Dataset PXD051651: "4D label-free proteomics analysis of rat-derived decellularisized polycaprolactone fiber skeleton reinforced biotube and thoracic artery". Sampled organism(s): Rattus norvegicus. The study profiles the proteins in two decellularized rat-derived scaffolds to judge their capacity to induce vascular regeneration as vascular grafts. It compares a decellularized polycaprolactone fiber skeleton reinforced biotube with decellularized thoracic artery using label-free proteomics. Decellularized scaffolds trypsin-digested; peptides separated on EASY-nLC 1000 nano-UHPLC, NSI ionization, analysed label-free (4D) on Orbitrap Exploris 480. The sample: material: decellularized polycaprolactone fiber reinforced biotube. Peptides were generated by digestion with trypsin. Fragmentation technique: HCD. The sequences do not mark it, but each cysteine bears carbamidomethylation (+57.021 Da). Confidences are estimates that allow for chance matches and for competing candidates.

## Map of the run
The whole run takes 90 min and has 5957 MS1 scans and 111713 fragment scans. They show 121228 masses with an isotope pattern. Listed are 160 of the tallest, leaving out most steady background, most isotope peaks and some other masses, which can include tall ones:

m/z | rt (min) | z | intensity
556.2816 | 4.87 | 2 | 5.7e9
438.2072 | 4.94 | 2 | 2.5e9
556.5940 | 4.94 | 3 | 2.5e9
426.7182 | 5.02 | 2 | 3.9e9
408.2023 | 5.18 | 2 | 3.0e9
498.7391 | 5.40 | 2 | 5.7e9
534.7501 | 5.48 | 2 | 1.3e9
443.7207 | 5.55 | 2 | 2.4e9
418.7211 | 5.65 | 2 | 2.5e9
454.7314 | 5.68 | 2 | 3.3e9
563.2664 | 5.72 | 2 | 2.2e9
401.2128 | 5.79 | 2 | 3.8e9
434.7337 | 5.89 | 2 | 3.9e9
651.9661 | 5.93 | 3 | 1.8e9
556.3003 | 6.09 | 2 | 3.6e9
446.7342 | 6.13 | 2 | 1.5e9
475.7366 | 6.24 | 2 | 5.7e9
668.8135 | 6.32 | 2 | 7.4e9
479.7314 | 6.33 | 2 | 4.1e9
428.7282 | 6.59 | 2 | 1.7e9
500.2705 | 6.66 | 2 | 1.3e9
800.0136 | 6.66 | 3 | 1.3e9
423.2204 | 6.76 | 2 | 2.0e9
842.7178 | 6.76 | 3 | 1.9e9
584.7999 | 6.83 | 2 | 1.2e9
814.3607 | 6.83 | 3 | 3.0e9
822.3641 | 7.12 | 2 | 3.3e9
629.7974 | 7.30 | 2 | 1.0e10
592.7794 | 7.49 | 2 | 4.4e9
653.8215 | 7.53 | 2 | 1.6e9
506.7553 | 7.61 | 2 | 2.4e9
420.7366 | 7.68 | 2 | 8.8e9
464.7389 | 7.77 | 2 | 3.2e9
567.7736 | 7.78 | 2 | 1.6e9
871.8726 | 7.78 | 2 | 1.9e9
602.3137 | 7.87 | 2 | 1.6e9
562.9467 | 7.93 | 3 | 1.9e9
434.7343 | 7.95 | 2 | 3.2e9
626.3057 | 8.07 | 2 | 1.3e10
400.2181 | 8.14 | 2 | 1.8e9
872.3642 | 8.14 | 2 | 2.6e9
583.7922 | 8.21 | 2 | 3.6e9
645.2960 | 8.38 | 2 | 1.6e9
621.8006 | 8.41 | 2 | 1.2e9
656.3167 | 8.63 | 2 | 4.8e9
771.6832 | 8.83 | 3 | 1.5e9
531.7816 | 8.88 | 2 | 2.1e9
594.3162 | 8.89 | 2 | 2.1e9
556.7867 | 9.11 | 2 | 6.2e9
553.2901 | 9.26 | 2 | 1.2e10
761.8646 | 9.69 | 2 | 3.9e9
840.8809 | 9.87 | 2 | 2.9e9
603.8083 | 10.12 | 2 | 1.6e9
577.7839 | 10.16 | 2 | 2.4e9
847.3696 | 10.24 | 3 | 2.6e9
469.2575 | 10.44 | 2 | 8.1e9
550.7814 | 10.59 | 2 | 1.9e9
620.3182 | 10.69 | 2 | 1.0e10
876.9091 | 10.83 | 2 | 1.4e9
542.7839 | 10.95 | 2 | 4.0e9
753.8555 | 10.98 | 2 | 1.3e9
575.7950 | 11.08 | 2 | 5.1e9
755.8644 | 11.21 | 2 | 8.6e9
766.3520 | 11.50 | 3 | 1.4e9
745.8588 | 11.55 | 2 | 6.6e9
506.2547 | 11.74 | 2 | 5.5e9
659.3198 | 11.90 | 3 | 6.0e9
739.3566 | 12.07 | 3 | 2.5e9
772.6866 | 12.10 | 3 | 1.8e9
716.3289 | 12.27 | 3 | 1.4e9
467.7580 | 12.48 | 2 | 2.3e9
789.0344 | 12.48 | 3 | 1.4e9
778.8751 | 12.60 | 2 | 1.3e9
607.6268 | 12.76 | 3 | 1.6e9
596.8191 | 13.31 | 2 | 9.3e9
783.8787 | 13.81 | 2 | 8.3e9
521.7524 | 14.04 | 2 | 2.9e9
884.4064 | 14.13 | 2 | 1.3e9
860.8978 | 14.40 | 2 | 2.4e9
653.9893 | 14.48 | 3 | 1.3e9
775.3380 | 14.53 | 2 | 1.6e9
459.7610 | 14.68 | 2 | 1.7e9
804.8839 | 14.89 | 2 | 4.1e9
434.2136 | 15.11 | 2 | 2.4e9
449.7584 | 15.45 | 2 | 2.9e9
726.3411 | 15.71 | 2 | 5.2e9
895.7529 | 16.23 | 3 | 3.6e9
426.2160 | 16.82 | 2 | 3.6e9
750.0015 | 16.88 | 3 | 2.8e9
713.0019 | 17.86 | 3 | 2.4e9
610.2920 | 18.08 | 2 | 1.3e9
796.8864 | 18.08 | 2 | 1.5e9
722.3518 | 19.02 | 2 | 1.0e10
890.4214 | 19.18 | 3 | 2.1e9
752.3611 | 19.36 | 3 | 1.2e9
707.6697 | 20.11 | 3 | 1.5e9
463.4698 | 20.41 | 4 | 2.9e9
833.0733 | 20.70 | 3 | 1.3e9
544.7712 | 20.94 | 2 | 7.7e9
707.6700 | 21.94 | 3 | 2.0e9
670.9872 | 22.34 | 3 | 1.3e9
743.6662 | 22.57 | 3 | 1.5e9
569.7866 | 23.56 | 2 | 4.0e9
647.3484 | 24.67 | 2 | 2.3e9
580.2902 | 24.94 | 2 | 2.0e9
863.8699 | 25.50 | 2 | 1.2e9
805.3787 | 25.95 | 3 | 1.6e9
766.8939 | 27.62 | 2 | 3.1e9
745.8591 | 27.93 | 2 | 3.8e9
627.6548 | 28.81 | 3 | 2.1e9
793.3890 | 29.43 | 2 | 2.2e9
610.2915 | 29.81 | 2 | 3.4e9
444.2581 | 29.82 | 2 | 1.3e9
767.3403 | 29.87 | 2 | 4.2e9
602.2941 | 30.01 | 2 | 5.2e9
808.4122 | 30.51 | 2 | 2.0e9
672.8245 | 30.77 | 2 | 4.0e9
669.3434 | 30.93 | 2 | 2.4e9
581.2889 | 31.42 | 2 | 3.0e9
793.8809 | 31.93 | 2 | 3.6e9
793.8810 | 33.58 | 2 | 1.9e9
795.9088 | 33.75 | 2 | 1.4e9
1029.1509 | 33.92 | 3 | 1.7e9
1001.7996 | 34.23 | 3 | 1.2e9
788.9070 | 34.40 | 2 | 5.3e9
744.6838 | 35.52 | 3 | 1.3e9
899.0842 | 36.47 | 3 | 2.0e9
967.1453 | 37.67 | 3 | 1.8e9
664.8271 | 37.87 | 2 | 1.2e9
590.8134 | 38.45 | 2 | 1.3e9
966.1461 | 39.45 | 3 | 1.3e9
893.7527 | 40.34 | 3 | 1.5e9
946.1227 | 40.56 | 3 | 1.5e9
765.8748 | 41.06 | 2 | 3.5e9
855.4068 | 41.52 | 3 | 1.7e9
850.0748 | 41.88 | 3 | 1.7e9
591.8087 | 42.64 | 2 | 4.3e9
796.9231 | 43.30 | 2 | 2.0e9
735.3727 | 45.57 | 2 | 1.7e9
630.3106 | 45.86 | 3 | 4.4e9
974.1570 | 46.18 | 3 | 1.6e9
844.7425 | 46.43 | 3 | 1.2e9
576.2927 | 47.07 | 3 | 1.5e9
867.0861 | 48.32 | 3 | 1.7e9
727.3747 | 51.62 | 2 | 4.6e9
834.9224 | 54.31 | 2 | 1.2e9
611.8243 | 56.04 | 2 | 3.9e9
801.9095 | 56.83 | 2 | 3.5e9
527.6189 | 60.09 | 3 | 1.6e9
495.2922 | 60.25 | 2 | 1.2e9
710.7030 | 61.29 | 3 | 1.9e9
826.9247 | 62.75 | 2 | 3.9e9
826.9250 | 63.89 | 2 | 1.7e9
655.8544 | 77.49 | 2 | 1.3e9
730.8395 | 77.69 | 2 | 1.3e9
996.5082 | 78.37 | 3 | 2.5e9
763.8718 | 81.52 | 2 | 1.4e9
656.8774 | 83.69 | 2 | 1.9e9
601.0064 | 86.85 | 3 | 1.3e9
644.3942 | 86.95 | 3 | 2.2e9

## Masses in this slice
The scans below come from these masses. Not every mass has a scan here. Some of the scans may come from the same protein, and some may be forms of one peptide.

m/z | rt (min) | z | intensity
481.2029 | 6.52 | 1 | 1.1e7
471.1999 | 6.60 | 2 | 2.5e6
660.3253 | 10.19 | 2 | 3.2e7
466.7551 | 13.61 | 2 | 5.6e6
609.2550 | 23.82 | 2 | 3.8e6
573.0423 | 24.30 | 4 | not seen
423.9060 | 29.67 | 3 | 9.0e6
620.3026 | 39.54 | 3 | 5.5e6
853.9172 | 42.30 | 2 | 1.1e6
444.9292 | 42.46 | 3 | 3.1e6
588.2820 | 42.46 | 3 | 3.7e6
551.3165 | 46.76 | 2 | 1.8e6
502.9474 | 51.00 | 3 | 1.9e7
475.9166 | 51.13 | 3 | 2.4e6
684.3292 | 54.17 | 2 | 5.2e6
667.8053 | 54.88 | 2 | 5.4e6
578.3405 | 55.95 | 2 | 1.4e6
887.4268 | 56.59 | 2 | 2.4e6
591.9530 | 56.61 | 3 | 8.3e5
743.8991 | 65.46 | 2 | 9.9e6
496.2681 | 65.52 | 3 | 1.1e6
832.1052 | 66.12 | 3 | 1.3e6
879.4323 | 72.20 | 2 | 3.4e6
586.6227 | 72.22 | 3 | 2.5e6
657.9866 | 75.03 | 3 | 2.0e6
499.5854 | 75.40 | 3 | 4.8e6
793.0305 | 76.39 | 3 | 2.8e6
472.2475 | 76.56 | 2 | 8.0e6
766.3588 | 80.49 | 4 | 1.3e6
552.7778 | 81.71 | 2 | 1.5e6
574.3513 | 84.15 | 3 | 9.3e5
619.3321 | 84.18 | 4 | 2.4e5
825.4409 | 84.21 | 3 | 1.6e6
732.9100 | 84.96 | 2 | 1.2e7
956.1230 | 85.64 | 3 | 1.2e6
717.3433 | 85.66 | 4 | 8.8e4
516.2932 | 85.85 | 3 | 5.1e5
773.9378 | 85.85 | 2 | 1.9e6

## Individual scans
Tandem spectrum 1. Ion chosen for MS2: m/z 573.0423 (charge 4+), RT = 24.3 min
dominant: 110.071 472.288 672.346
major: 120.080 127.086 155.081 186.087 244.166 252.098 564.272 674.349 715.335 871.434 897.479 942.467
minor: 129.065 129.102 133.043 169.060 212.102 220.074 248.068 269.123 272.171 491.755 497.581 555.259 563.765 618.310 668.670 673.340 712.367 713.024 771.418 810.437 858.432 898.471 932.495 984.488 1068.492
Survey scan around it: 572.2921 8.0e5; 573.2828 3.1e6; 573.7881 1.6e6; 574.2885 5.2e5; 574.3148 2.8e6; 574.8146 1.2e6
Peptide call: GPNPAHGHLQLVCHVSGFHPK
Confidence in the match: fairly confident
Marked peaks: 110.071 -> imm H, 120.080 -> imm F, 127.086 -> a2, 129.102 -> y1-H2O, 133.043 -> imm C(cam), 155.081 -> b2, 212.102 -> int. PN, 244.166 -> y2, 252.098 -> b3-NH3, 269.123 -> b3, 618.310 -> y16³⁺, 672.346 -> y6, 674.349 -> y18³⁺, 712.367 -> y19³⁺, 771.418 -> y7, 858.432 -> y15²⁺, 1068.492 -> y9

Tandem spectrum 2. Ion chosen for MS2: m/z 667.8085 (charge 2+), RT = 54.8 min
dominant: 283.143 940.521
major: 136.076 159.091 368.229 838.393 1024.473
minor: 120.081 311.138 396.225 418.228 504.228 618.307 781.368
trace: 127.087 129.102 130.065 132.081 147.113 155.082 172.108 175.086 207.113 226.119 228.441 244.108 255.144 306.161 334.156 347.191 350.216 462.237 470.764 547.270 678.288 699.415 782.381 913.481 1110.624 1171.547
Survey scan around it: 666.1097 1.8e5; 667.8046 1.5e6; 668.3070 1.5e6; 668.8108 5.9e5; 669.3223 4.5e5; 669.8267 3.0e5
Peptide call: YFWGYAEAAEK
Confidence in the match: confident
Marked peaks: 120.081 -> imm F, 129.102 -> y1-H2O, 136.076 -> imm Y, 147.113 -> y1, 159.091 -> imm W, 244.108 -> int. WG, 283.143 -> a2, 306.161 -> int. FW-CO, 311.138 -> b2, 334.156 -> int. FW, 347.191 -> y3, 418.228 -> y4, 504.228 -> y9-NH3²⁺, 547.270 -> y5, 618.307 -> y6, 781.368 -> y7, 838.393 -> y8, 1024.473 -> y9, 1171.547 -> y10

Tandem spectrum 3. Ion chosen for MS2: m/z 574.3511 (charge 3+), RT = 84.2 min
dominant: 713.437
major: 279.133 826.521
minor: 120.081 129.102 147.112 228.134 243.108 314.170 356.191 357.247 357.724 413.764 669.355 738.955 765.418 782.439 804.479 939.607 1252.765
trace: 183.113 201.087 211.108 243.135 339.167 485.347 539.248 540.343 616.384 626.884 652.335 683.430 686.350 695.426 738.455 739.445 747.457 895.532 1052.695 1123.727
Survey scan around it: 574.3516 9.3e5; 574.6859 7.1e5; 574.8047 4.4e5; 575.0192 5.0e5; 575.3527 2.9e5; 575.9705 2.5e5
Peptide call: INQLEALLLPMKPLK
Confidence in the match: confident
Marked peaks: 129.102 -> y1-H2O, 147.112 -> y1, 201.087 -> int. EA, 211.108 -> b2-NH3, 228.134 -> b2, 243.108 -> int. NQ, 243.135 -> int. LE, 314.170 -> int. LEA, 339.167 -> b3-NH3, 356.191 -> b3, 357.247 -> y3, 413.764 -> y7²⁺, 485.347 -> y4, 616.384 -> y5, 626.884 -> y11²⁺, 652.335 -> b6-NH3, 669.355 -> b6, 683.430 -> y12²⁺, 713.437 -> y6, 738.455 -> y13-H2O²⁺, 738.955 -> y13-H2O²⁺ 13C, 747.457 -> y13²⁺, 765.418 -> b7-NH3, 782.439 -> b7, 804.479 -> y14²⁺, 826.521 -> y7, 895.532 -> b8, 939.607 -> y8, 1052.695 -> y9, 1123.727 -> y10, 1252.765 -> y11

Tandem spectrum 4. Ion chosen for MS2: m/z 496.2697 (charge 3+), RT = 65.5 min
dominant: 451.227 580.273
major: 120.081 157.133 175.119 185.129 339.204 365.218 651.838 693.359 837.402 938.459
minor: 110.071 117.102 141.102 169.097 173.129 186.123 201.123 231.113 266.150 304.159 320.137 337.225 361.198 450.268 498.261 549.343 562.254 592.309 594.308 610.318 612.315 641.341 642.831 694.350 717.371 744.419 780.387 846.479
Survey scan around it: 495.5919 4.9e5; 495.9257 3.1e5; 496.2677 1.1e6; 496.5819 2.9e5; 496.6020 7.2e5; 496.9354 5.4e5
Peptide call: IAPPAVTGSLEFER
Confidence in the match: confident
Marked peaks: 120.081 -> imm F, 141.102 -> int. AP-CO, 157.133 -> a2, 169.097 -> int. AP, 173.129 -> int. VT-CO, 175.119 -> y1, 185.129 -> b2, 201.123 -> int. VT, 266.150 -> int. APP, 304.159 -> y2, 365.218 -> int. PPAV, 450.268 -> b5, 451.227 -> y3, 549.343 -> b6, 562.254 -> y4-H2O, 580.273 -> y4, 594.308 -> y11-H2O²⁺, 642.831 -> y12-H2O²⁺, 651.838 -> y12²⁺, 693.359 -> y5, 780.387 -> y6, 837.402 -> y7, 938.459 -> y8

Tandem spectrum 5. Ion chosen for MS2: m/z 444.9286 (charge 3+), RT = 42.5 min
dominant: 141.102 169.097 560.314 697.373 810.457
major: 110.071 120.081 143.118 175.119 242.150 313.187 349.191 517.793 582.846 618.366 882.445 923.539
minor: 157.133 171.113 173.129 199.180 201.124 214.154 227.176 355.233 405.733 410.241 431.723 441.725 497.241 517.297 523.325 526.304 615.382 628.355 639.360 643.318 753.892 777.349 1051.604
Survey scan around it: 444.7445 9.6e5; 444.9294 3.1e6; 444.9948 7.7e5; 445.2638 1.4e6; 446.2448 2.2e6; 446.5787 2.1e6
Peptide call: PAIQILHNTGLR
Confidence in the match: confident
Marked peaks: 110.071 -> imm H, 141.102 -> a2, 143.118 -> int. GL-CO, 169.097 -> b2, 171.113 -> int. GL, 175.119 -> y1, 199.180 -> int. IL-CO, 214.154 -> int. IQ-CO, 227.176 -> int. IL, 242.150 -> int. IQ, 313.187 -> int. AIQ, 349.191 -> y6²⁺, 355.233 -> int. IQI, 405.733 -> y7²⁺, 410.241 -> b4, 517.297 -> y9-H2O²⁺, 517.793 -> y9-NH3²⁺, 523.325 -> b5, 526.304 -> y9²⁺, 560.314 -> y5, 582.846 -> y10²⁺, 618.366 -> y11²⁺, 697.373 -> y6, 810.457 -> y7, 923.539 -> y8, 1051.604 -> y9

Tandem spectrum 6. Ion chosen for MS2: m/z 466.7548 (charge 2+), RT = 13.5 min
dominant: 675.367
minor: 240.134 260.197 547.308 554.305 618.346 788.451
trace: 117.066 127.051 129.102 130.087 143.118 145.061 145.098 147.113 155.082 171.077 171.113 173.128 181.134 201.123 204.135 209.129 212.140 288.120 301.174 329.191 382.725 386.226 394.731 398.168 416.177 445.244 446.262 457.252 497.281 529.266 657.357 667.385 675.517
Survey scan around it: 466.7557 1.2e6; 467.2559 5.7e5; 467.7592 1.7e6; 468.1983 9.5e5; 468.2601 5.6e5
Peptide call: GSLGATGELK
Confidence in the match: confident
Marked peaks: 117.066 -> a2, 127.051 -> b2-H2O, 129.102 -> y1-H2O, 130.087 -> y1-NH3, 143.118 -> int. LG-CO, 145.061 -> b2, 147.113 -> y1, 171.113 -> int. LG, 173.128 -> int. SL-CO, 201.123 -> int. SL, 240.134 -> b3-H2O, 260.197 -> y2, 288.120 -> int. TGE, 394.731 -> y8²⁺, 446.262 -> y4, 547.308 -> y5, 618.346 -> y6, 657.357 -> y7-H2O, 675.367 -> y7, 788.451 -> y8

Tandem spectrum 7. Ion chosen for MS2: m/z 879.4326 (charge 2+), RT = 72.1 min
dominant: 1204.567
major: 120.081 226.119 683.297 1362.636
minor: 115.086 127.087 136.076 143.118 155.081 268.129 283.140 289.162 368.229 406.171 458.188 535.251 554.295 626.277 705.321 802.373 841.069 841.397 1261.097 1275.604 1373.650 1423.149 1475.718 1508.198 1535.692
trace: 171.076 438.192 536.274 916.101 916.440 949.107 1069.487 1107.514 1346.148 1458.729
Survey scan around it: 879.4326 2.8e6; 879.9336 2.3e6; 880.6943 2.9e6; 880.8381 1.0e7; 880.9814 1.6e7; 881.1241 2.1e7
Peptide call: GPQISAPGMDFNLEGPK
Confidence in the match: fairly confident
Marked peaks: 120.081 -> imm F, 127.087 -> a2, 155.081 -> b2, 226.119 -> int. PQ, 283.140 -> b3, 554.295 -> b6, 1107.514 -> y10, 1204.567 -> y11, 1275.604 -> y12, 1362.636 -> y13, 1475.718 -> y14

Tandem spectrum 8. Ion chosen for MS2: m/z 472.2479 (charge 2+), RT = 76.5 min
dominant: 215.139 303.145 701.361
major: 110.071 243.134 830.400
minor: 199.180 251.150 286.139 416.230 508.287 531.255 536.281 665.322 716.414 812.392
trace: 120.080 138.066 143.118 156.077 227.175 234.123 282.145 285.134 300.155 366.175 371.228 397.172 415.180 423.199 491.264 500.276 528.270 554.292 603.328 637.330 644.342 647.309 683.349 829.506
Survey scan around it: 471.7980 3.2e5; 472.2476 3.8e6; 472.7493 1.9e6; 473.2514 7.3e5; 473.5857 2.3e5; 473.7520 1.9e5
Peptide call: IEGLDIHF
Confidence in the match: confident
Marked peaks: 110.071 -> imm H, 120.080 -> imm F, 215.139 -> a2, 243.134 -> b2, 251.150 -> int. IH, 282.145 -> b3-H2O, 285.134 -> y2-H2O, 286.139 -> int. GLD, 300.155 -> b3, 303.145 -> y2, 366.175 -> int. DIH, 415.180 -> int. EGLD, 416.230 -> y3, 528.270 -> b5, 531.255 -> y4, 644.342 -> y5, 683.349 -> y6-H2O, 701.361 -> y6, 812.392 -> y7-H2O, 830.400 -> y7

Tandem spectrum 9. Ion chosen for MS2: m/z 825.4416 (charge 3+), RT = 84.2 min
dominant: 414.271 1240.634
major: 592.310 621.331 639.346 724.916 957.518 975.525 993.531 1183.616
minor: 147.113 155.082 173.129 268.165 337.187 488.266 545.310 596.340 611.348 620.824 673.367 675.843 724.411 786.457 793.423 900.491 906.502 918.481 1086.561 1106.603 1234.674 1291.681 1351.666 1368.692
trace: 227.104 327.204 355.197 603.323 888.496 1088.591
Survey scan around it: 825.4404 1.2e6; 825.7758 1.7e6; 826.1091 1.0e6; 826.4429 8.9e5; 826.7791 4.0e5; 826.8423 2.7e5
Peptide call: GPSIGGGLPGISIQGPEGNLQMPGIK
Confidence in the match: confident
Marked peaks: 147.113 -> y1, 155.082 -> b2, 227.104 -> int. PE, 268.165 -> int. GLP, 327.204 -> a4, 337.187 -> y6²⁺, 355.197 -> b4, 414.271 -> y4, 545.310 -> y5, 592.310 -> y11²⁺, 596.340 -> int. PGISIQ, 611.348 -> a8, 620.824 -> y12²⁺, 621.331 -> b8-H2O, 639.346 -> b8, 673.367 -> y6, 675.843 -> y13-H2O²⁺, 786.457 -> y7, 793.423 -> b10, 888.496 -> b11-H2O, 900.491 -> y8, 906.502 -> b11, 918.481 -> y18²⁺, 957.518 -> y9, 975.525 -> b12-H2O, 993.531 -> b12, 1086.561 -> y10, 1088.591 -> b13-H2O, 1106.603 -> b13, 1183.616 -> y11, 1234.674 -> b14, 1240.634 -> y12, 1291.681 -> b15, 1351.666 -> y13-NH3, 1368.692 -> y13

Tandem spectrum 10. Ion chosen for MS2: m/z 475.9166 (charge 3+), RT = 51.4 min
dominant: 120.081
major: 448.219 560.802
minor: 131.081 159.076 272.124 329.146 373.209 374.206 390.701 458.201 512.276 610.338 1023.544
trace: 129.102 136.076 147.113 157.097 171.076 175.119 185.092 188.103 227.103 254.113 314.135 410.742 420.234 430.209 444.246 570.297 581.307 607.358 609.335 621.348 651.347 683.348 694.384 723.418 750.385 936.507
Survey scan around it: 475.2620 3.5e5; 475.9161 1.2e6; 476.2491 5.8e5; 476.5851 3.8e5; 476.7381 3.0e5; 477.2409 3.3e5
Peptide call: SAFPSELLHAPEK
Confidence in the match: confident
Marked peaks: 120.081 -> imm F, 129.102 -> y1-H2O, 131.081 -> a2, 147.113 -> y1, 157.097 -> int. PS-CO, 159.076 -> b2, 185.092 -> int. PS, 227.103 -> int. PE, 314.135 -> int. PSE, 373.209 -> y3, 374.206 -> y10³⁺, 444.246 -> y4, 512.276 -> y9²⁺, 560.802 -> y10²⁺, 581.307 -> y5, 694.384 -> y6, 936.507 -> y8, 1023.544 -> y9

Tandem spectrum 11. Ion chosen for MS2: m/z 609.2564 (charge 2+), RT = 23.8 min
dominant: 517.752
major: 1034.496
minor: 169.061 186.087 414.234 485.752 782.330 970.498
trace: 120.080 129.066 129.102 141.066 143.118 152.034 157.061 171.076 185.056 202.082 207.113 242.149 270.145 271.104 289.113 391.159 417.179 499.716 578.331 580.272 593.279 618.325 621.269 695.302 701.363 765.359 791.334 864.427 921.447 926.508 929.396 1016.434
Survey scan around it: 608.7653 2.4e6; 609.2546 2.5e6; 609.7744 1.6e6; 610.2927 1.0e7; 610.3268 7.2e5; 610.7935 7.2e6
Peptide call: SNSFSDEREF
Confidence in the match: confident
Marked peaks: 120.080 -> imm F, 185.056 -> b2-NH3, 202.082 -> b2, 271.104 -> b3-H2O, 289.113 -> b3, 499.716 -> y8-H2O²⁺, 580.272 -> y4, 695.302 -> y5, 782.330 -> y6, 929.396 -> y7, 1016.434 -> y8

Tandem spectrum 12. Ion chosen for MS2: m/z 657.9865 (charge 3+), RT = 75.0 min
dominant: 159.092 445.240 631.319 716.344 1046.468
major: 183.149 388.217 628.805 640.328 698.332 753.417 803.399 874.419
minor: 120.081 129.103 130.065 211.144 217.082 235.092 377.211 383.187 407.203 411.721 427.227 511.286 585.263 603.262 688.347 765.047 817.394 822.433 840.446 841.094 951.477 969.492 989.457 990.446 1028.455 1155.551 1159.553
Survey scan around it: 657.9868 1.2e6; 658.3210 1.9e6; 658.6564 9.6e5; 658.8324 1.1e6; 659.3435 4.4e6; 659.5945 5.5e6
Peptide call: DKEETLPLGDGWWGPGSK
Confidence in the match: confident
Marked peaks: 129.103 -> y1-H2O, 159.092 -> imm W, 183.149 -> int. LP-CO, 211.144 -> int. LP, 388.217 -> y4, 407.203 -> b7²⁺, 427.227 -> y5-H2O, 445.240 -> y5, 603.262 -> b5, 628.805 -> y12²⁺, 631.319 -> y6, 688.347 -> a6, 698.332 -> b6-H2O, 716.344 -> b6, 817.394 -> y7, 874.419 -> y8, 1028.455 -> y10-H2O, 1046.468 -> y10, 1155.551 -> b11, 1159.553 -> y11

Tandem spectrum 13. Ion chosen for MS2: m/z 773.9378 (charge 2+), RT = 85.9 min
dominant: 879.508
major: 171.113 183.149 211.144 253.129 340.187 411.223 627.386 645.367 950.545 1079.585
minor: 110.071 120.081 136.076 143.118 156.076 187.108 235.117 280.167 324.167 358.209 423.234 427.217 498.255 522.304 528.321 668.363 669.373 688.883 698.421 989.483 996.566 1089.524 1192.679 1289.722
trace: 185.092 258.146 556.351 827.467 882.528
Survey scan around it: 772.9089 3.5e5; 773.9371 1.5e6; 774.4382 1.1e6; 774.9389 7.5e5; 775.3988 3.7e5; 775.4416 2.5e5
Peptide call: VASPLEAPIFVVAPH
Confidence in the match: confident
Marked peaks: 110.071 -> imm H, 120.081 -> imm F, 143.118 -> a2, 156.076 -> y1, 171.113 -> b2, 183.149 -> int. PL-CO, 185.092 -> int. SP, 211.144 -> int. PL, 235.117 -> y2-H2O, 253.129 -> y2, 258.146 -> b3, 324.167 -> y3, 340.187 -> int. PLE, 411.223 -> int. PLEA, 423.234 -> y4, 427.217 -> int. SPLE, 522.304 -> y5, 556.351 -> int. PIFVV, 627.386 -> int. PIFVVA, 645.367 -> y12²⁺, 668.363 -> b7, 669.373 -> y6, 688.883 -> y13²⁺, 879.508 -> y8, 950.545 -> y9, 1079.585 -> y10, 1192.679 -> y11, 1289.722 -> y12

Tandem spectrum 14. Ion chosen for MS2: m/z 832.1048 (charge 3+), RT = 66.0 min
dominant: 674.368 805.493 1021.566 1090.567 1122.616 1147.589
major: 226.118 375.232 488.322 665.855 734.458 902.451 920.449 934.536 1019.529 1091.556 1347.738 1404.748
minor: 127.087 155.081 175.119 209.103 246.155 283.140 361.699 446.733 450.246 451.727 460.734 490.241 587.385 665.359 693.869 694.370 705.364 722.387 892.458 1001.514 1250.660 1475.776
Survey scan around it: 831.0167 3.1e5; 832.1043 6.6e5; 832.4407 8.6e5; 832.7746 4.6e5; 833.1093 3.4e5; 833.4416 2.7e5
Peptide call: AHLQGPTGASVAGPQTSEAFVITVR
Confidence in the match: confident
Marked peaks: 127.087 -> int. GP-CO, 155.081 -> int. GP, 175.119 -> y1, 209.103 -> b2, 226.118 -> int. PQ, 283.140 -> int. QGP, 375.232 -> y3, 450.246 -> b4, 451.727 -> b10-H2O²⁺, 460.734 -> b10²⁺, 488.322 -> y4, 490.241 -> b5-NH3, 587.385 -> y5, 665.359 -> y12-H2O²⁺, 665.855 -> y12-NH3²⁺, 674.368 -> y12²⁺, 693.869 -> y13-H2O²⁺, 694.370 -> y13-NH3²⁺, 705.364 -> b7, 734.458 -> y6, 805.493 -> y7, 892.458 -> a10, 902.451 -> b10-H2O, 920.449 -> b10, 934.536 -> y8, 1001.514 -> b11-H2O, 1019.529 -> b11, 1021.566 -> y9, 1090.567 -> b12, 1122.616 -> y10, 1147.589 -> b13, 1250.660 -> y11, 1347.738 -> y12, 1404.748 -> y13, 1475.776 -> y14

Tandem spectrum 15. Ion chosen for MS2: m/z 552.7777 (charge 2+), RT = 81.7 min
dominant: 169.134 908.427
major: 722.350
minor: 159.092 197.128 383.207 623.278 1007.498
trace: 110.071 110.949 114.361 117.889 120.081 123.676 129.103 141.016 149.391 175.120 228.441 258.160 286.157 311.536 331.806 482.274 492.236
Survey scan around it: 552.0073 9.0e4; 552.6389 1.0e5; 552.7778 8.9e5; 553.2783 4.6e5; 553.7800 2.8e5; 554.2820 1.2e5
Peptide call: PVWVMWMR
Confidence in the match: confident
Marked peaks: 159.092 -> imm W, 169.134 -> a2, 175.120 -> y1, 197.128 -> b2, 383.207 -> b3, 482.274 -> b4, 492.236 -> y3, 623.278 -> y4, 722.350 -> y5, 908.427 -> y6, 1007.498 -> y7

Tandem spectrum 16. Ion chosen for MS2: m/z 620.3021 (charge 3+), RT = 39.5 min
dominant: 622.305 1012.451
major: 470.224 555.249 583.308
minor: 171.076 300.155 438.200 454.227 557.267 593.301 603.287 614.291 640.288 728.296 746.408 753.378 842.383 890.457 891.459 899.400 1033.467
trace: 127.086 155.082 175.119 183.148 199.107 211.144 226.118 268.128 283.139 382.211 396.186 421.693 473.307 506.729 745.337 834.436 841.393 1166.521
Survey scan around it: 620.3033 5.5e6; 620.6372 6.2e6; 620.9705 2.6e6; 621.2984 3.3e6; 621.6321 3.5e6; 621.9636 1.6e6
Peptide call: GPQVCGELQGSGTDVNLK
Confidence in the match: fairly confident
Marked peaks: 127.086 -> a2, 155.082 -> b2, 283.139 -> b3, 300.155 -> int. GEL, 382.211 -> b4, 473.307 -> y4, 614.291 -> precursor-H2O³⁺, 622.305 -> y12-NH3²⁺, 728.296 -> b7, 746.408 -> y7, 841.393 -> b8, 890.457 -> y9, 891.459 -> y9 13C

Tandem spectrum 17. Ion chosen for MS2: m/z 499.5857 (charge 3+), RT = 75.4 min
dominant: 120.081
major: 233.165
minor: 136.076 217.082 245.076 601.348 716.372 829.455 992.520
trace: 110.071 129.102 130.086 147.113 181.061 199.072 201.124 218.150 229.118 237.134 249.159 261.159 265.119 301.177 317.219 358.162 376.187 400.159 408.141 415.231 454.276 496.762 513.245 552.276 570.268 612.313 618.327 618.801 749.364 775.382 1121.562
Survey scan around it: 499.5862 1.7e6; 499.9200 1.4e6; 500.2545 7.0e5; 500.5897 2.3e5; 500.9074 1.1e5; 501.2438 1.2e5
Peptide call: FLDEYLDFHVAK
Confidence in the match: confident
Marked peaks: 110.071 -> imm H, 120.081 -> imm F, 129.102 -> y1-H2O, 130.086 -> y1-NH3, 136.076 -> imm Y, 147.113 -> y1, 201.124 -> y2-NH3, 217.082 -> int. DE-CO, 218.150 -> y2, 229.118 -> int. LD, 233.165 -> a2, 237.134 -> int. HV, 245.076 -> int. DE, 261.159 -> b2, 301.177 -> y5²⁺, 317.219 -> y3, 358.162 -> int. LDE, 376.187 -> b3, 400.159 -> int. DFH, 408.141 -> int. DEY, 415.231 -> y7²⁺, 454.276 -> y4, 496.762 -> y8²⁺, 513.245 -> int. LDFH, 552.276 -> y9-H2O²⁺, 601.348 -> y5, 618.801 -> y10²⁺, 716.372 -> y6, 829.455 -> y7, 992.520 -> y8, 1121.562 -> y9

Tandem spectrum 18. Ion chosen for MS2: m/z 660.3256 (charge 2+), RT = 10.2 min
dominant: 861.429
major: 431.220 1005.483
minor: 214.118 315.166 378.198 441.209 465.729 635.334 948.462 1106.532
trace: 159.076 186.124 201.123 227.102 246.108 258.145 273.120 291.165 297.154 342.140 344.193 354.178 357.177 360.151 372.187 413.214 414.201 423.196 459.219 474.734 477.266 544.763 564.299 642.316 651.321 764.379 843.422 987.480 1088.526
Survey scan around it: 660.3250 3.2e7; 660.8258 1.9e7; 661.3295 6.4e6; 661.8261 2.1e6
Peptide call: GGVTGSPEASVSGSK
Confidence in the match: confident
Marked peaks: 159.076 -> int. TG, 186.124 -> a3, 201.123 -> int. VT, 214.118 -> b3, 227.102 -> int. PE, 246.108 -> int. TGS, 258.145 -> int. GVT, 291.165 -> y3, 297.154 -> b4-H2O, 315.166 -> b4, 344.193 -> a5, 354.178 -> b5-H2O, 372.187 -> b5, 378.198 -> y4, 431.220 -> y9²⁺, 441.209 -> b6-H2O, 459.219 -> b6, 465.729 -> y10-H2O²⁺, 474.734 -> y10²⁺, 477.266 -> y5, 544.763 -> y12-H2O²⁺, 564.299 -> y6, 635.334 -> y7, 651.321 -> precursor-H2O²⁺, 764.379 -> y8, 843.422 -> y9-H2O, 861.429 -> y9, 948.462 -> y10, 987.480 -> y11-H2O, 1005.483 -> y11, 1088.526 -> y12-H2O, 1106.532 -> y12

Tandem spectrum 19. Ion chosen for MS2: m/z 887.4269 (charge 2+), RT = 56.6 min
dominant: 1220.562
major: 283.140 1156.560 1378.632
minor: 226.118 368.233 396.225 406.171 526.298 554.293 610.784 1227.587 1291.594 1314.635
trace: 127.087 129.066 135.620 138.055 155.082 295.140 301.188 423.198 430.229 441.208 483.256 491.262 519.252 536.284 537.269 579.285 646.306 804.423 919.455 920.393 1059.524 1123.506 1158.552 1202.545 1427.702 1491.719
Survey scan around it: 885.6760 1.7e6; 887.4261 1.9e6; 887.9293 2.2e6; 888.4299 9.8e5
Compared with scan 7, this peptide measures about 15.99 Da heavier. Shared peaks include scan 7's b2, b3 and b6. Moved by the same mass: scan 7's y10 to 1123.506, y11 to 1220.562, y12 to 1291.594, y13 to 1378.632, y14 to 1491.719.
Peptide call: GPQISAPGM[Oxidation]DFNLEGPK
Confidence in the match: confident
Marked peaks: 127.087 -> a2, 155.082 -> b2, 226.118 -> int. PQ, 283.140 -> b3, 301.188 -> y3, 396.225 -> b4, 430.229 -> y4, 483.256 -> b5, 526.298 -> a6, 536.284 -> b6-H2O, 537.269 -> b6-NH3, 554.293 -> b6, 610.784 -> y11²⁺, 646.306 -> y12²⁺, 804.423 -> y7, 919.455 -> y8, 1123.506 -> y10, 1156.560 -> y11-CH4SO, 1202.545 -> y11-H2O, 1220.562 -> y11, 1291.594 -> y12, 1314.635 -> y13-CH4SO, 1378.632 -> y13, 1491.719 -> y14

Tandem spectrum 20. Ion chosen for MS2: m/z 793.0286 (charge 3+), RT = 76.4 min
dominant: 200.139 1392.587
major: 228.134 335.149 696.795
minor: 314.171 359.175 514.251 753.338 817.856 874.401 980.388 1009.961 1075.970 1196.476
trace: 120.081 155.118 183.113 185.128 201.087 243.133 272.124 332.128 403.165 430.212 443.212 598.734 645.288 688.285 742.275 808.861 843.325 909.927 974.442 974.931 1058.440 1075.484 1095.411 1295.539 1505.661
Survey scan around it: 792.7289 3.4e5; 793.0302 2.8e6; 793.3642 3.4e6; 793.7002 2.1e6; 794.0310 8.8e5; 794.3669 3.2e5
Peptide call: NLMAEALEIPVTDHTYEDCR
Confidence in the match: confident
Marked peaks: 185.128 -> int. AL, 200.139 -> a2, 201.087 -> int. AE, 228.134 -> b2, 243.133 -> int. LE, 272.124 -> int. AEA, 314.171 -> int. EAL, 332.128 -> int. MAE, 335.149 -> y2, 359.175 -> b3, 403.165 -> int. MAEA, 430.212 -> b4, 443.212 -> int. EALE, 598.734 -> y9²⁺, 688.285 -> y11-NH3²⁺, 696.795 -> y11²⁺, 742.275 -> y5, 753.338 -> y12²⁺, 808.861 -> y13-H2O²⁺, 817.856 -> y13²⁺, 843.325 -> y6, 874.401 -> y14²⁺, 909.927 -> y15²⁺, 974.442 -> y16²⁺, 980.388 -> y7, 1009.961 -> y17²⁺, 1075.484 -> y18²⁺, 1095.411 -> y8, 1196.476 -> y9, 1295.539 -> y10, 1392.587 -> y11, 1505.661 -> y12

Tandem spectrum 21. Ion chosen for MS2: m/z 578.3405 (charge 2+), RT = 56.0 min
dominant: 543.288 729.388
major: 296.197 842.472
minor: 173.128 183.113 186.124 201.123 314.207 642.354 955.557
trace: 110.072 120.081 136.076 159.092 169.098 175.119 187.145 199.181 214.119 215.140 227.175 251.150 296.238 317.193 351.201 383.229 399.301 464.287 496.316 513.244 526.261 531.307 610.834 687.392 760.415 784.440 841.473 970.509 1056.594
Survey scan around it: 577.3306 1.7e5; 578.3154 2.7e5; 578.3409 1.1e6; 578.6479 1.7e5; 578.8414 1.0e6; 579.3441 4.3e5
Peptide call: VTLLSVPEAAR
Confidence in the match: confident
Marked peaks: 173.128 -> a2, 175.119 -> y1, 183.113 -> b2-H2O, 187.145 -> int. TL-CO, 199.181 -> int. LL-CO, 201.123 -> b2, 215.140 -> int. TL, 227.175 -> int. LL, 296.197 -> b3-H2O, 314.207 -> b3, 317.193 -> y3, 496.316 -> b5-H2O, 526.261 -> y5-NH3, 543.288 -> y5, 642.354 -> y6, 729.388 -> y7, 842.472 -> y8, 955.557 -> y9, 1056.594 -> y10

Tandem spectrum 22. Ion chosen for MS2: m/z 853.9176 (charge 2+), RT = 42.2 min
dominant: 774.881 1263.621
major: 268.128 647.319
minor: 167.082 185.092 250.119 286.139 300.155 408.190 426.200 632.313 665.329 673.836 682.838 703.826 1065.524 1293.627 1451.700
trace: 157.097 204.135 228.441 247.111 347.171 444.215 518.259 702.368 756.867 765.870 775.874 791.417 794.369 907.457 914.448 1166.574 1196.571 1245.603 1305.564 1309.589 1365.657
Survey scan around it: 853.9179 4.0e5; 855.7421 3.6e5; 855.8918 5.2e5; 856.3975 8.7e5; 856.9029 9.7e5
Peptide call: SAPSTPTGTLEFAGGEGK
Confidence in the match: confident
Marked peaks: 157.097 -> int. PS-CO, 167.082 -> int. PS-H2O, 185.092 -> int. PS, 204.135 -> y2, 268.128 -> int. PST-H2O, 286.139 -> int. PST, 300.155 -> int. TPT, 426.200 -> b5-H2O, 444.215 -> b5, 518.259 -> y6, 632.313 -> y13²⁺, 647.319 -> y7-H2O, 665.329 -> y7, 673.836 -> y14-H2O²⁺, 682.838 -> y14²⁺, 765.870 -> y16-H2O²⁺, 774.881 -> y16²⁺, 794.369 -> y8, 907.457 -> y9, 1065.524 -> y11, 1166.574 -> y12, 1245.603 -> y13-H2O, 1263.621 -> y13, 1451.700 -> y15

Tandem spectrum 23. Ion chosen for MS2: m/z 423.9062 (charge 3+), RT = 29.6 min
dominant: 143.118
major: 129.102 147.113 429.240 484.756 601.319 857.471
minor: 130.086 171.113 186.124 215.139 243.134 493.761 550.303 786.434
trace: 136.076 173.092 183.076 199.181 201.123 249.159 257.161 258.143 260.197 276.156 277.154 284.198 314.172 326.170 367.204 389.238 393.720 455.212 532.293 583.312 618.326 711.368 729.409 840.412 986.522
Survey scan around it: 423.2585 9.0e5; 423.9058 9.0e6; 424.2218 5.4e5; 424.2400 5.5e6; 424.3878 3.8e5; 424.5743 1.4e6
Peptide call: GLLEAGKPDLEK
Confidence in the match: confident
Marked peaks: 129.102 -> y1-H2O, 130.086 -> y1-NH3, 143.118 -> a2, 147.113 -> y1, 171.113 -> b2, 186.124 -> int. GK, 215.139 -> int. LE-CO, 243.134 -> int. LE, 257.161 -> int. AGK, 258.143 -> y2-H2O, 276.156 -> y2, 284.198 -> b3, 314.172 -> int. LEA, 326.170 -> int. PDL, 367.204 -> y10³⁺, 389.238 -> y3, 393.720 -> y7²⁺, 429.240 -> y8²⁺, 455.212 -> int. PDLE, 484.756 -> y9-H2O²⁺, 493.761 -> y9²⁺, 550.303 -> y10²⁺, 583.312 -> y5-H2O, 601.319 -> y5, 729.409 -> y6, 786.434 -> y7, 857.471 -> y8, 986.522 -> y9

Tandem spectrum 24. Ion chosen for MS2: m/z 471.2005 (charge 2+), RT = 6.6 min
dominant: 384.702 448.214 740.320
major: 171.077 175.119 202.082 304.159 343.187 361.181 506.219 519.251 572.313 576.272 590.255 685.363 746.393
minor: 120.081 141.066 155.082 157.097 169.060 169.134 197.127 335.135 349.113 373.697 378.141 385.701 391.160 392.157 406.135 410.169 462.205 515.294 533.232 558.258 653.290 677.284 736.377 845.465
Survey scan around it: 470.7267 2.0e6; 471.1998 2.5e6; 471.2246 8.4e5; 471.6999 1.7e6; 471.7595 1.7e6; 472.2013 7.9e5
Against scan 11, this peptide measures about 276.11 Da lighter. Shared peaks include scan 11's b2. Shifted by that mass: that scan's y4 to 304.159 (y2 here), y6 to 506.219 (y4 here), y7 to 653.290 (y5 here), y8 to 740.320 (y6 here).
Peptide call: SNSFSDER
Confidence in the match: confident
Marked peaks: 120.081 -> imm F, 175.119 -> y1, 202.082 -> b2, 304.159 -> y2, 506.219 -> y4, 653.290 -> y5, 740.320 -> y6

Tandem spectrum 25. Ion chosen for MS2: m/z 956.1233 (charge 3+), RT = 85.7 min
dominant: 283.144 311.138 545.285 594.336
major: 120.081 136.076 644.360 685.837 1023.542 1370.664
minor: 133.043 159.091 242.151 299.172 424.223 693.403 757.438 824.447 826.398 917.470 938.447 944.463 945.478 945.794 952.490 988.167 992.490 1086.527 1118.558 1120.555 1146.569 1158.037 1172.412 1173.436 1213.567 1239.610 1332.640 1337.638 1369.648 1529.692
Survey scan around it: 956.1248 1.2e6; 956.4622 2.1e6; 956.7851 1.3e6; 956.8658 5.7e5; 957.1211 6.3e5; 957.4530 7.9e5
Peptide call: FYIQGGDWGSLICTNMAQMVPNHVK
Confidence in the match: fairly confident
Marked peaks: 120.081 -> imm F, 133.043 -> imm C(cam), 136.076 -> imm Y, 159.091 -> imm W, 242.151 -> int. IQ, 283.144 -> a2, 299.172 -> int. IQG, 311.138 -> b2, 424.223 -> b3, 594.336 -> y5, 693.403 -> y6, 824.447 -> y7, 952.490 -> y8, 1023.542 -> y9, 1158.037 -> y21²⁺, 1213.567 -> y22-NH3²⁺, 1337.638 -> b12, 1369.648 -> y12, 1529.692 -> y13

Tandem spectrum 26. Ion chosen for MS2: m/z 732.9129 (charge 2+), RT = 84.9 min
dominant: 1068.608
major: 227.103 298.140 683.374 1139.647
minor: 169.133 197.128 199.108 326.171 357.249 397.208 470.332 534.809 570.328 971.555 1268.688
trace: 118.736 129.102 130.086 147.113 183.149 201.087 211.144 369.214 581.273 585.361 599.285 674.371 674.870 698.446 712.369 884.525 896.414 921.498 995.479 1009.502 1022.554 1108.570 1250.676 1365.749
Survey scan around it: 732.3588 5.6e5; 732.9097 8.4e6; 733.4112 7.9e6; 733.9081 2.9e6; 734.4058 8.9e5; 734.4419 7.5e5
Peptide call: VPEAPSWLDLPIK
Confidence in the match: fairly confident
Marked peaks: 129.102 -> y1-H2O, 130.086 -> y1-NH3, 147.113 -> y1, 169.133 -> a2, 183.149 -> int. LP-CO, 197.128 -> b2, 199.108 -> int. PE-CO, 201.087 -> int. EA, 211.144 -> int. LP, 227.103 -> int. PE, 298.140 -> int. PEA, 326.171 -> b3, 357.249 -> y3, 369.214 -> a4, 397.208 -> b4, 470.332 -> y4, 534.809 -> y9²⁺, 570.328 -> y10²⁺, 585.361 -> y5, 599.285 -> int. PSWLD, 674.371 -> y12-H2O²⁺, 674.870 -> y12-H2O²⁺ 13C, 683.374 -> y12²⁺, 698.446 -> y6, 712.369 -> int. PSWLDL, 884.525 -> y7, 971.555 -> y8, 995.479 -> b9, 1068.608 -> y9, 1108.570 -> b10, 1139.647 -> y10, 1250.676 -> y11-H2O, 1268.688 -> y11, 1365.749 -> y12

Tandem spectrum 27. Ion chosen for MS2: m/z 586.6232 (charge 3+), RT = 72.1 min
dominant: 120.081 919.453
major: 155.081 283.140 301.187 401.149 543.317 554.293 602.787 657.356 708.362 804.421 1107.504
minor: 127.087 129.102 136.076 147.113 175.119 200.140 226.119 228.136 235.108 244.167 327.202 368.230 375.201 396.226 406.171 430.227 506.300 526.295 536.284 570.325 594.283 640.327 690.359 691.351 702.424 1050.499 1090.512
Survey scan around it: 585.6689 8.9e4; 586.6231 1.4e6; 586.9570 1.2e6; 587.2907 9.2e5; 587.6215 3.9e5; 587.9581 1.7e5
Same neutral mass as scan 7, at another charge and at about the same time. The peaks in common include scan 7's b2, b3, b6 and y10.
Peptide call: GPQISAPGMDFNLEGPK
Confidence in the match: confident
Marked peaks: 120.081 -> imm F, 127.087 -> a2, 129.102 -> y1-H2O, 147.113 -> y1, 155.081 -> b2, 200.140 -> int. NL-CO, 226.119 -> int. PQ, 228.136 -> int. NL, 244.167 -> y2, 283.140 -> b3, 301.187 -> y3, 368.230 -> a4, 375.201 -> int. FNL, 396.226 -> b4, 401.149 -> int. PGMD, 430.227 -> y4, 526.295 -> y5-NH3, 536.284 -> b6-H2O, 543.317 -> y5, 554.293 -> b6, 594.283 -> y11-NH3²⁺, 602.787 -> y11²⁺, 640.327 -> y6-NH3, 657.356 -> y6, 690.359 -> b8-H2O, 691.351 -> b8-NH3, 708.362 -> b8, 804.421 -> y7, 919.453 -> y8, 1050.499 -> y9, 1107.504 -> y10

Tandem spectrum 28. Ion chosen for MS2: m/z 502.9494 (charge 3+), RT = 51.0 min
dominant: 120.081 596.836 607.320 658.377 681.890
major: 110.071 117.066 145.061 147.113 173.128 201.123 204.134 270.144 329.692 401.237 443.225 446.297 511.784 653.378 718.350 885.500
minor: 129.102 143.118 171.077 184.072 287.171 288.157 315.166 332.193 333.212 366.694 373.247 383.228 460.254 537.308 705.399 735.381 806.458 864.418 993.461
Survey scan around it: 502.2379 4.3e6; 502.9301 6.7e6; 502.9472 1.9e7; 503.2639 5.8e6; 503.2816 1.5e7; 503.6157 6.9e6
Peptide call: GSGIGLHGAVPDLSVK
Confidence in the match: confident
Marked peaks: 110.071 -> imm H, 117.066 -> a2, 129.102 -> y1-H2O, 145.061 -> b2, 147.113 -> y1, 184.072 -> b3-H2O, 287.171 -> a4, 315.166 -> b4, 329.692 -> y6²⁺, 333.212 -> y3, 366.694 -> b9-H2O²⁺, 446.297 -> y4, 511.784 -> y10²⁺, 596.836 -> y12²⁺, 653.378 -> y13²⁺, 658.377 -> y6, 681.890 -> y14²⁺, 885.500 -> y9
Probable co-eluting peptide: ISSLLEEQFQQGK (3+, m/z 502.93): 201.123 -> b2, 204.134 -> y2, 288.157 -> b3, 332.193 -> y3, 401.237 -> b4, 460.254 -> y4, 607.320 -> y5, 735.381 -> y6, 864.418 -> y7, 993.461 -> y8

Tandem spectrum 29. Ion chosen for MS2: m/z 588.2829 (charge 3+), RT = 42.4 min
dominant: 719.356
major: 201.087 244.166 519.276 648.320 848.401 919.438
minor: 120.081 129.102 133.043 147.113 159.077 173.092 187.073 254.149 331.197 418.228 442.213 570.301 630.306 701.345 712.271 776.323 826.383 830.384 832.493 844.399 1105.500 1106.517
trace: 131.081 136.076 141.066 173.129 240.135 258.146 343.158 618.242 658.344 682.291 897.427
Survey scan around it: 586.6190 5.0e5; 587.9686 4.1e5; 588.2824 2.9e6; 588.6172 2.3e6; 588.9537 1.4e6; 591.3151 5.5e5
Peptide call: ASLGSLEGEAEAETSSPK
Confidence in the match: confident
Marked peaks: 129.102 -> y1-H2O, 131.081 -> a2, 141.066 -> b2-H2O, 147.113 -> y1, 159.077 -> b2, 173.092 -> int. EA-CO, 187.073 -> int. EG, 201.087 -> int. EA, 240.135 -> int. SLG-H2O, 244.166 -> y2, 254.149 -> b3-H2O, 258.146 -> int. SLG, 331.197 -> y3, 418.228 -> y4, 519.276 -> y5, 630.306 -> y6-H2O, 648.320 -> y6, 658.344 -> b7, 701.345 -> y7-H2O, 719.356 -> y7, 830.384 -> y8-H2O, 844.399 -> b9, 848.401 -> y8, 897.427 -> b10-H2O, 919.438 -> y9, 1105.500 -> y11

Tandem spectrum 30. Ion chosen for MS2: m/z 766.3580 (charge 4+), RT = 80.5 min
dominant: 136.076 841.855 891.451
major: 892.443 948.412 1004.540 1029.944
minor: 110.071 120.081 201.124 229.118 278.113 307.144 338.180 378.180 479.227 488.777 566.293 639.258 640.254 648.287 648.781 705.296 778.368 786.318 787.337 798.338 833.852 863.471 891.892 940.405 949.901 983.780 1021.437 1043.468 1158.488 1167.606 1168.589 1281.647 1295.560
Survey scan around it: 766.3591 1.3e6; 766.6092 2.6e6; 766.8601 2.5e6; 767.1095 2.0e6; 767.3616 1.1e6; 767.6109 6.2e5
Peptide call: LDSLHPDLIYNVSWNHN[Deamidated]GSLFCTACK
Confidence in the match: confident
Marked peaks: 110.071 -> imm H, 120.081 -> imm F, 136.076 -> imm Y, 201.124 -> a2, 229.118 -> b2, 278.113 -> int. YN, 307.144 -> y2, 338.180 -> int. SLH, 378.180 -> y3, 479.227 -> y4, 566.293 -> b5, 639.258 -> y5, 705.296 -> y12²⁺, 778.368 -> b7, 786.318 -> y6, 798.338 -> y13²⁺, 841.855 -> y14²⁺, 891.451 -> b8, 948.412 -> y16²⁺, 983.780 -> y25³⁺, 1004.540 -> b9, 1021.437 -> y17-NH3²⁺, 1029.944 -> y17²⁺, 1043.468 -> y9, 1158.488 -> y10, 1167.606 -> b10, 1281.647 -> b11, 1295.560 -> y11

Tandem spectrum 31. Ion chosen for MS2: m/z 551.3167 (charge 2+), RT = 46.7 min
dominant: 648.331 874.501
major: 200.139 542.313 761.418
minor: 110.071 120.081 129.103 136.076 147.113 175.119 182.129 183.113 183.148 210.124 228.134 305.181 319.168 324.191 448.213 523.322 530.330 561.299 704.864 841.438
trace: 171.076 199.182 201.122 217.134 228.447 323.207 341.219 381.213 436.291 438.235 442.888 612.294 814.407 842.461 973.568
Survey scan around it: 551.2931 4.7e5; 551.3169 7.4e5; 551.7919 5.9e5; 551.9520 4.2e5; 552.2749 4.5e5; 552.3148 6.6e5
Peptide call: QVLLSLEGSR
Confidence in the match: confident
Marked peaks: 175.119 -> y1, 183.113 -> int. LS-H2O, 200.139 -> a2, 201.122 -> int. LS, 210.124 -> b2-H2O, 228.134 -> b2, 319.168 -> y3, 323.207 -> b3-H2O, 324.191 -> b3-NH3, 341.219 -> b3, 381.213 -> y7²⁺, 436.291 -> b4-H2O, 448.213 -> y4, 523.322 -> b5-H2O, 542.313 -> precursor-H2O²⁺, 561.299 -> y5, 648.331 -> y6, 761.418 -> y7, 874.501 -> y8, 973.568 -> y9

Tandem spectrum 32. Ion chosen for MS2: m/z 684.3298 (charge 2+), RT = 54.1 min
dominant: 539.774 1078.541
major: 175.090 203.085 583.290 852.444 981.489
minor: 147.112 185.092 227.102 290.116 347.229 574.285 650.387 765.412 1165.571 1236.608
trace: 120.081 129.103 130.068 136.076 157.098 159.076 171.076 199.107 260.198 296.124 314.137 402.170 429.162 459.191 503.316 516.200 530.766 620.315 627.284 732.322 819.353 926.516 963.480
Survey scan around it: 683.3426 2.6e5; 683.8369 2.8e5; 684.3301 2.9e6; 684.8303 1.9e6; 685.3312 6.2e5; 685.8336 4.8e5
Peptide call: MASPESDFGVSLK
Confidence in the match: confident
Marked peaks: 120.081 -> imm F, 129.103 -> y1-H2O, 147.112 -> y1, 157.098 -> int. GV, 159.076 -> int. AS, 175.090 -> a2, 185.092 -> int. SP, 199.107 -> int. PE-CO, 203.085 -> b2, 227.102 -> int. PE, 260.198 -> y2, 290.116 -> b3, 347.229 -> y3, 429.162 -> int. PESD, 503.316 -> y5, 530.766 -> y10-H2O²⁺, 539.774 -> y10²⁺, 574.285 -> y11-H2O²⁺, 583.290 -> y11²⁺, 650.387 -> y6, 765.412 -> y7, 852.444 -> y8, 963.480 -> y9-H2O, 981.489 -> y9, 1078.541 -> y10, 1165.571 -> y11, 1236.608 -> y12

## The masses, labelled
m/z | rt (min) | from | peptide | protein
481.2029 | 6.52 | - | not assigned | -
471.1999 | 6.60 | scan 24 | SNSFSDER | Ahnak
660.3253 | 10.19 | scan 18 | GGVTGSPEASVSGSK | Ahnak
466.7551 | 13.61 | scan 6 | GSLGATGELK | Ahnak
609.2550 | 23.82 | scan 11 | SNSFSDEREF | Ahnak
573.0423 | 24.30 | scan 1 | GPNPAHGHLQLVCHVSGFHPK | Cd1d
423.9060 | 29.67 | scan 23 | GLLEAGKPDLEK | Cd1d
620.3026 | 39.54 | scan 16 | GPQVCGELQGSGTDVNLK | Ahnak
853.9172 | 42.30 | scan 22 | SAPSTPTGTLEFAGGEGK | Ahnak
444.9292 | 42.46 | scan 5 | PAIQILHNTGLR | Cspg4
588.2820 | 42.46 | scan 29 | ASLGSLEGEAEAETSSPK | Ahnak
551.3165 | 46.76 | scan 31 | QVLLSLEGSR | Cspg4
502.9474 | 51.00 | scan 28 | GSGIGLHGAVPDLSVK | Ahnak
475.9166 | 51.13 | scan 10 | SAFPSELLHAPEK | Ephx1
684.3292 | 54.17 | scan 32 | MASPESDFGVSLK | Ahnak
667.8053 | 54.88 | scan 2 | YFWGYAEAAEK | Mgst2
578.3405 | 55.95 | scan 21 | VTLLSVPEAAR | Cspg4
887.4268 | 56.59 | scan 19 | GPQISAPGM[Oxidation]DFNLEGPK | Ahnak
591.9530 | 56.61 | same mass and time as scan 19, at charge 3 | GPQISAPGM[Oxidation]DFNLEGPK | Ahnak
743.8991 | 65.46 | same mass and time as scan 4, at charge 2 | IAPPAVTGSLEFER | Mgst2
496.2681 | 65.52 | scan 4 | IAPPAVTGSLEFER | Mgst2
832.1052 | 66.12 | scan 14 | AHLQGPTGASVAGPQTSEAFVITVR | Cspg4
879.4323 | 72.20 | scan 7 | GPQISAPGMDFNLEGPK | Ahnak
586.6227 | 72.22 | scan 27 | GPQISAPGMDFNLEGPK | Ahnak
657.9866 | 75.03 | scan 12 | DKEETLPLGDGWWGPGSK | Ephx1
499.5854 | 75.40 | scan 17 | FLDEYLDFHVAK | Mgst2
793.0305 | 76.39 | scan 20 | NLMAEALEIPVTDHTYEDCR | Lpcat2
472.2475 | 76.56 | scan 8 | IEGLDIHF | Ephx1
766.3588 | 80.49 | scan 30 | LDSLHPDLIYNVSWNHN[Deamidated]GSLFCTACK | Coro1b
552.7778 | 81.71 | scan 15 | PVWVMWMR | Cd1d
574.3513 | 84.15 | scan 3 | INQLEALLLPMKPLK | Abr
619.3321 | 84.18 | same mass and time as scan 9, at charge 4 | GPSIGGGLPGISIQGPEGNLQMPGIK | Ahnak
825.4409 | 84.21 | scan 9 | GPSIGGGLPGISIQGPEGNLQMPGIK | Ahnak
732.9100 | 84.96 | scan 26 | VPEAPSWLDLPIK | Cd1d
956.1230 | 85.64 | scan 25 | FYIQGGDWGSLICTNMAQMVPNHVK | Ephx1
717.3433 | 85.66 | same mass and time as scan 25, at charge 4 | FYIQGGDWGSLICTNMAQMVPNHVK | Ephx1
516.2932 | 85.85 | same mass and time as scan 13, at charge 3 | VASPLEAPIFVVAPH | Lpcat2
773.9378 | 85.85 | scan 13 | VASPLEAPIFVVAPH | Lpcat2

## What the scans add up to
- Scans 1, 15, 23 and 26: 4 peptides of Antigen-presenting glycoprotein CD1d (Cd1d, Q63493). These scans cover residues 153-165, 191-202 and 213-241 of its 336 residues.
- Scans 2, 4 and 17: 3 peptides of Microsomal glutathione S-transferase 2 (Mgst2, A6JV75). These scans cover residues 35-48, 93-103 and 130-141 of its 147 residues.
- Scans 5, 14, 21 and 31: 4 peptides of Chondroitin sulfate proteoglycan 4 (Cspg4, Q00657). These scans cover residues 662-673, 1583-1592, 1806-1830 and 2177-2187 of its 2326 residues.
- Scans 6, 7, 9, 11, 16, 18, 19, 22, 24, 27, 28, 29 and 32: 11 peptides of AHNAK nucleoprotein (Ahnak, A0ABK0LFP9). These scans cover residues 5228-5262, 5265-5300, 5324-5339, 5345-5357, 5521-5535, 5543-5560 and 5575-5602 of its 5678 residues.
- Scans 8, 10, 12 and 25: 4 peptides of Epoxide hydrolase 1 (Ephx1, P07687). These scans cover residues 22-39, 120-127, 220-244 and 399-411 of its 455 residues.
- Scans 13 and 20: 2 peptides of Lysophosphatidylcholine acyltransferase 2 (Lpcat2, P0C1Q3). These scans cover residues 132-146 and 308-327 of its 544 residues.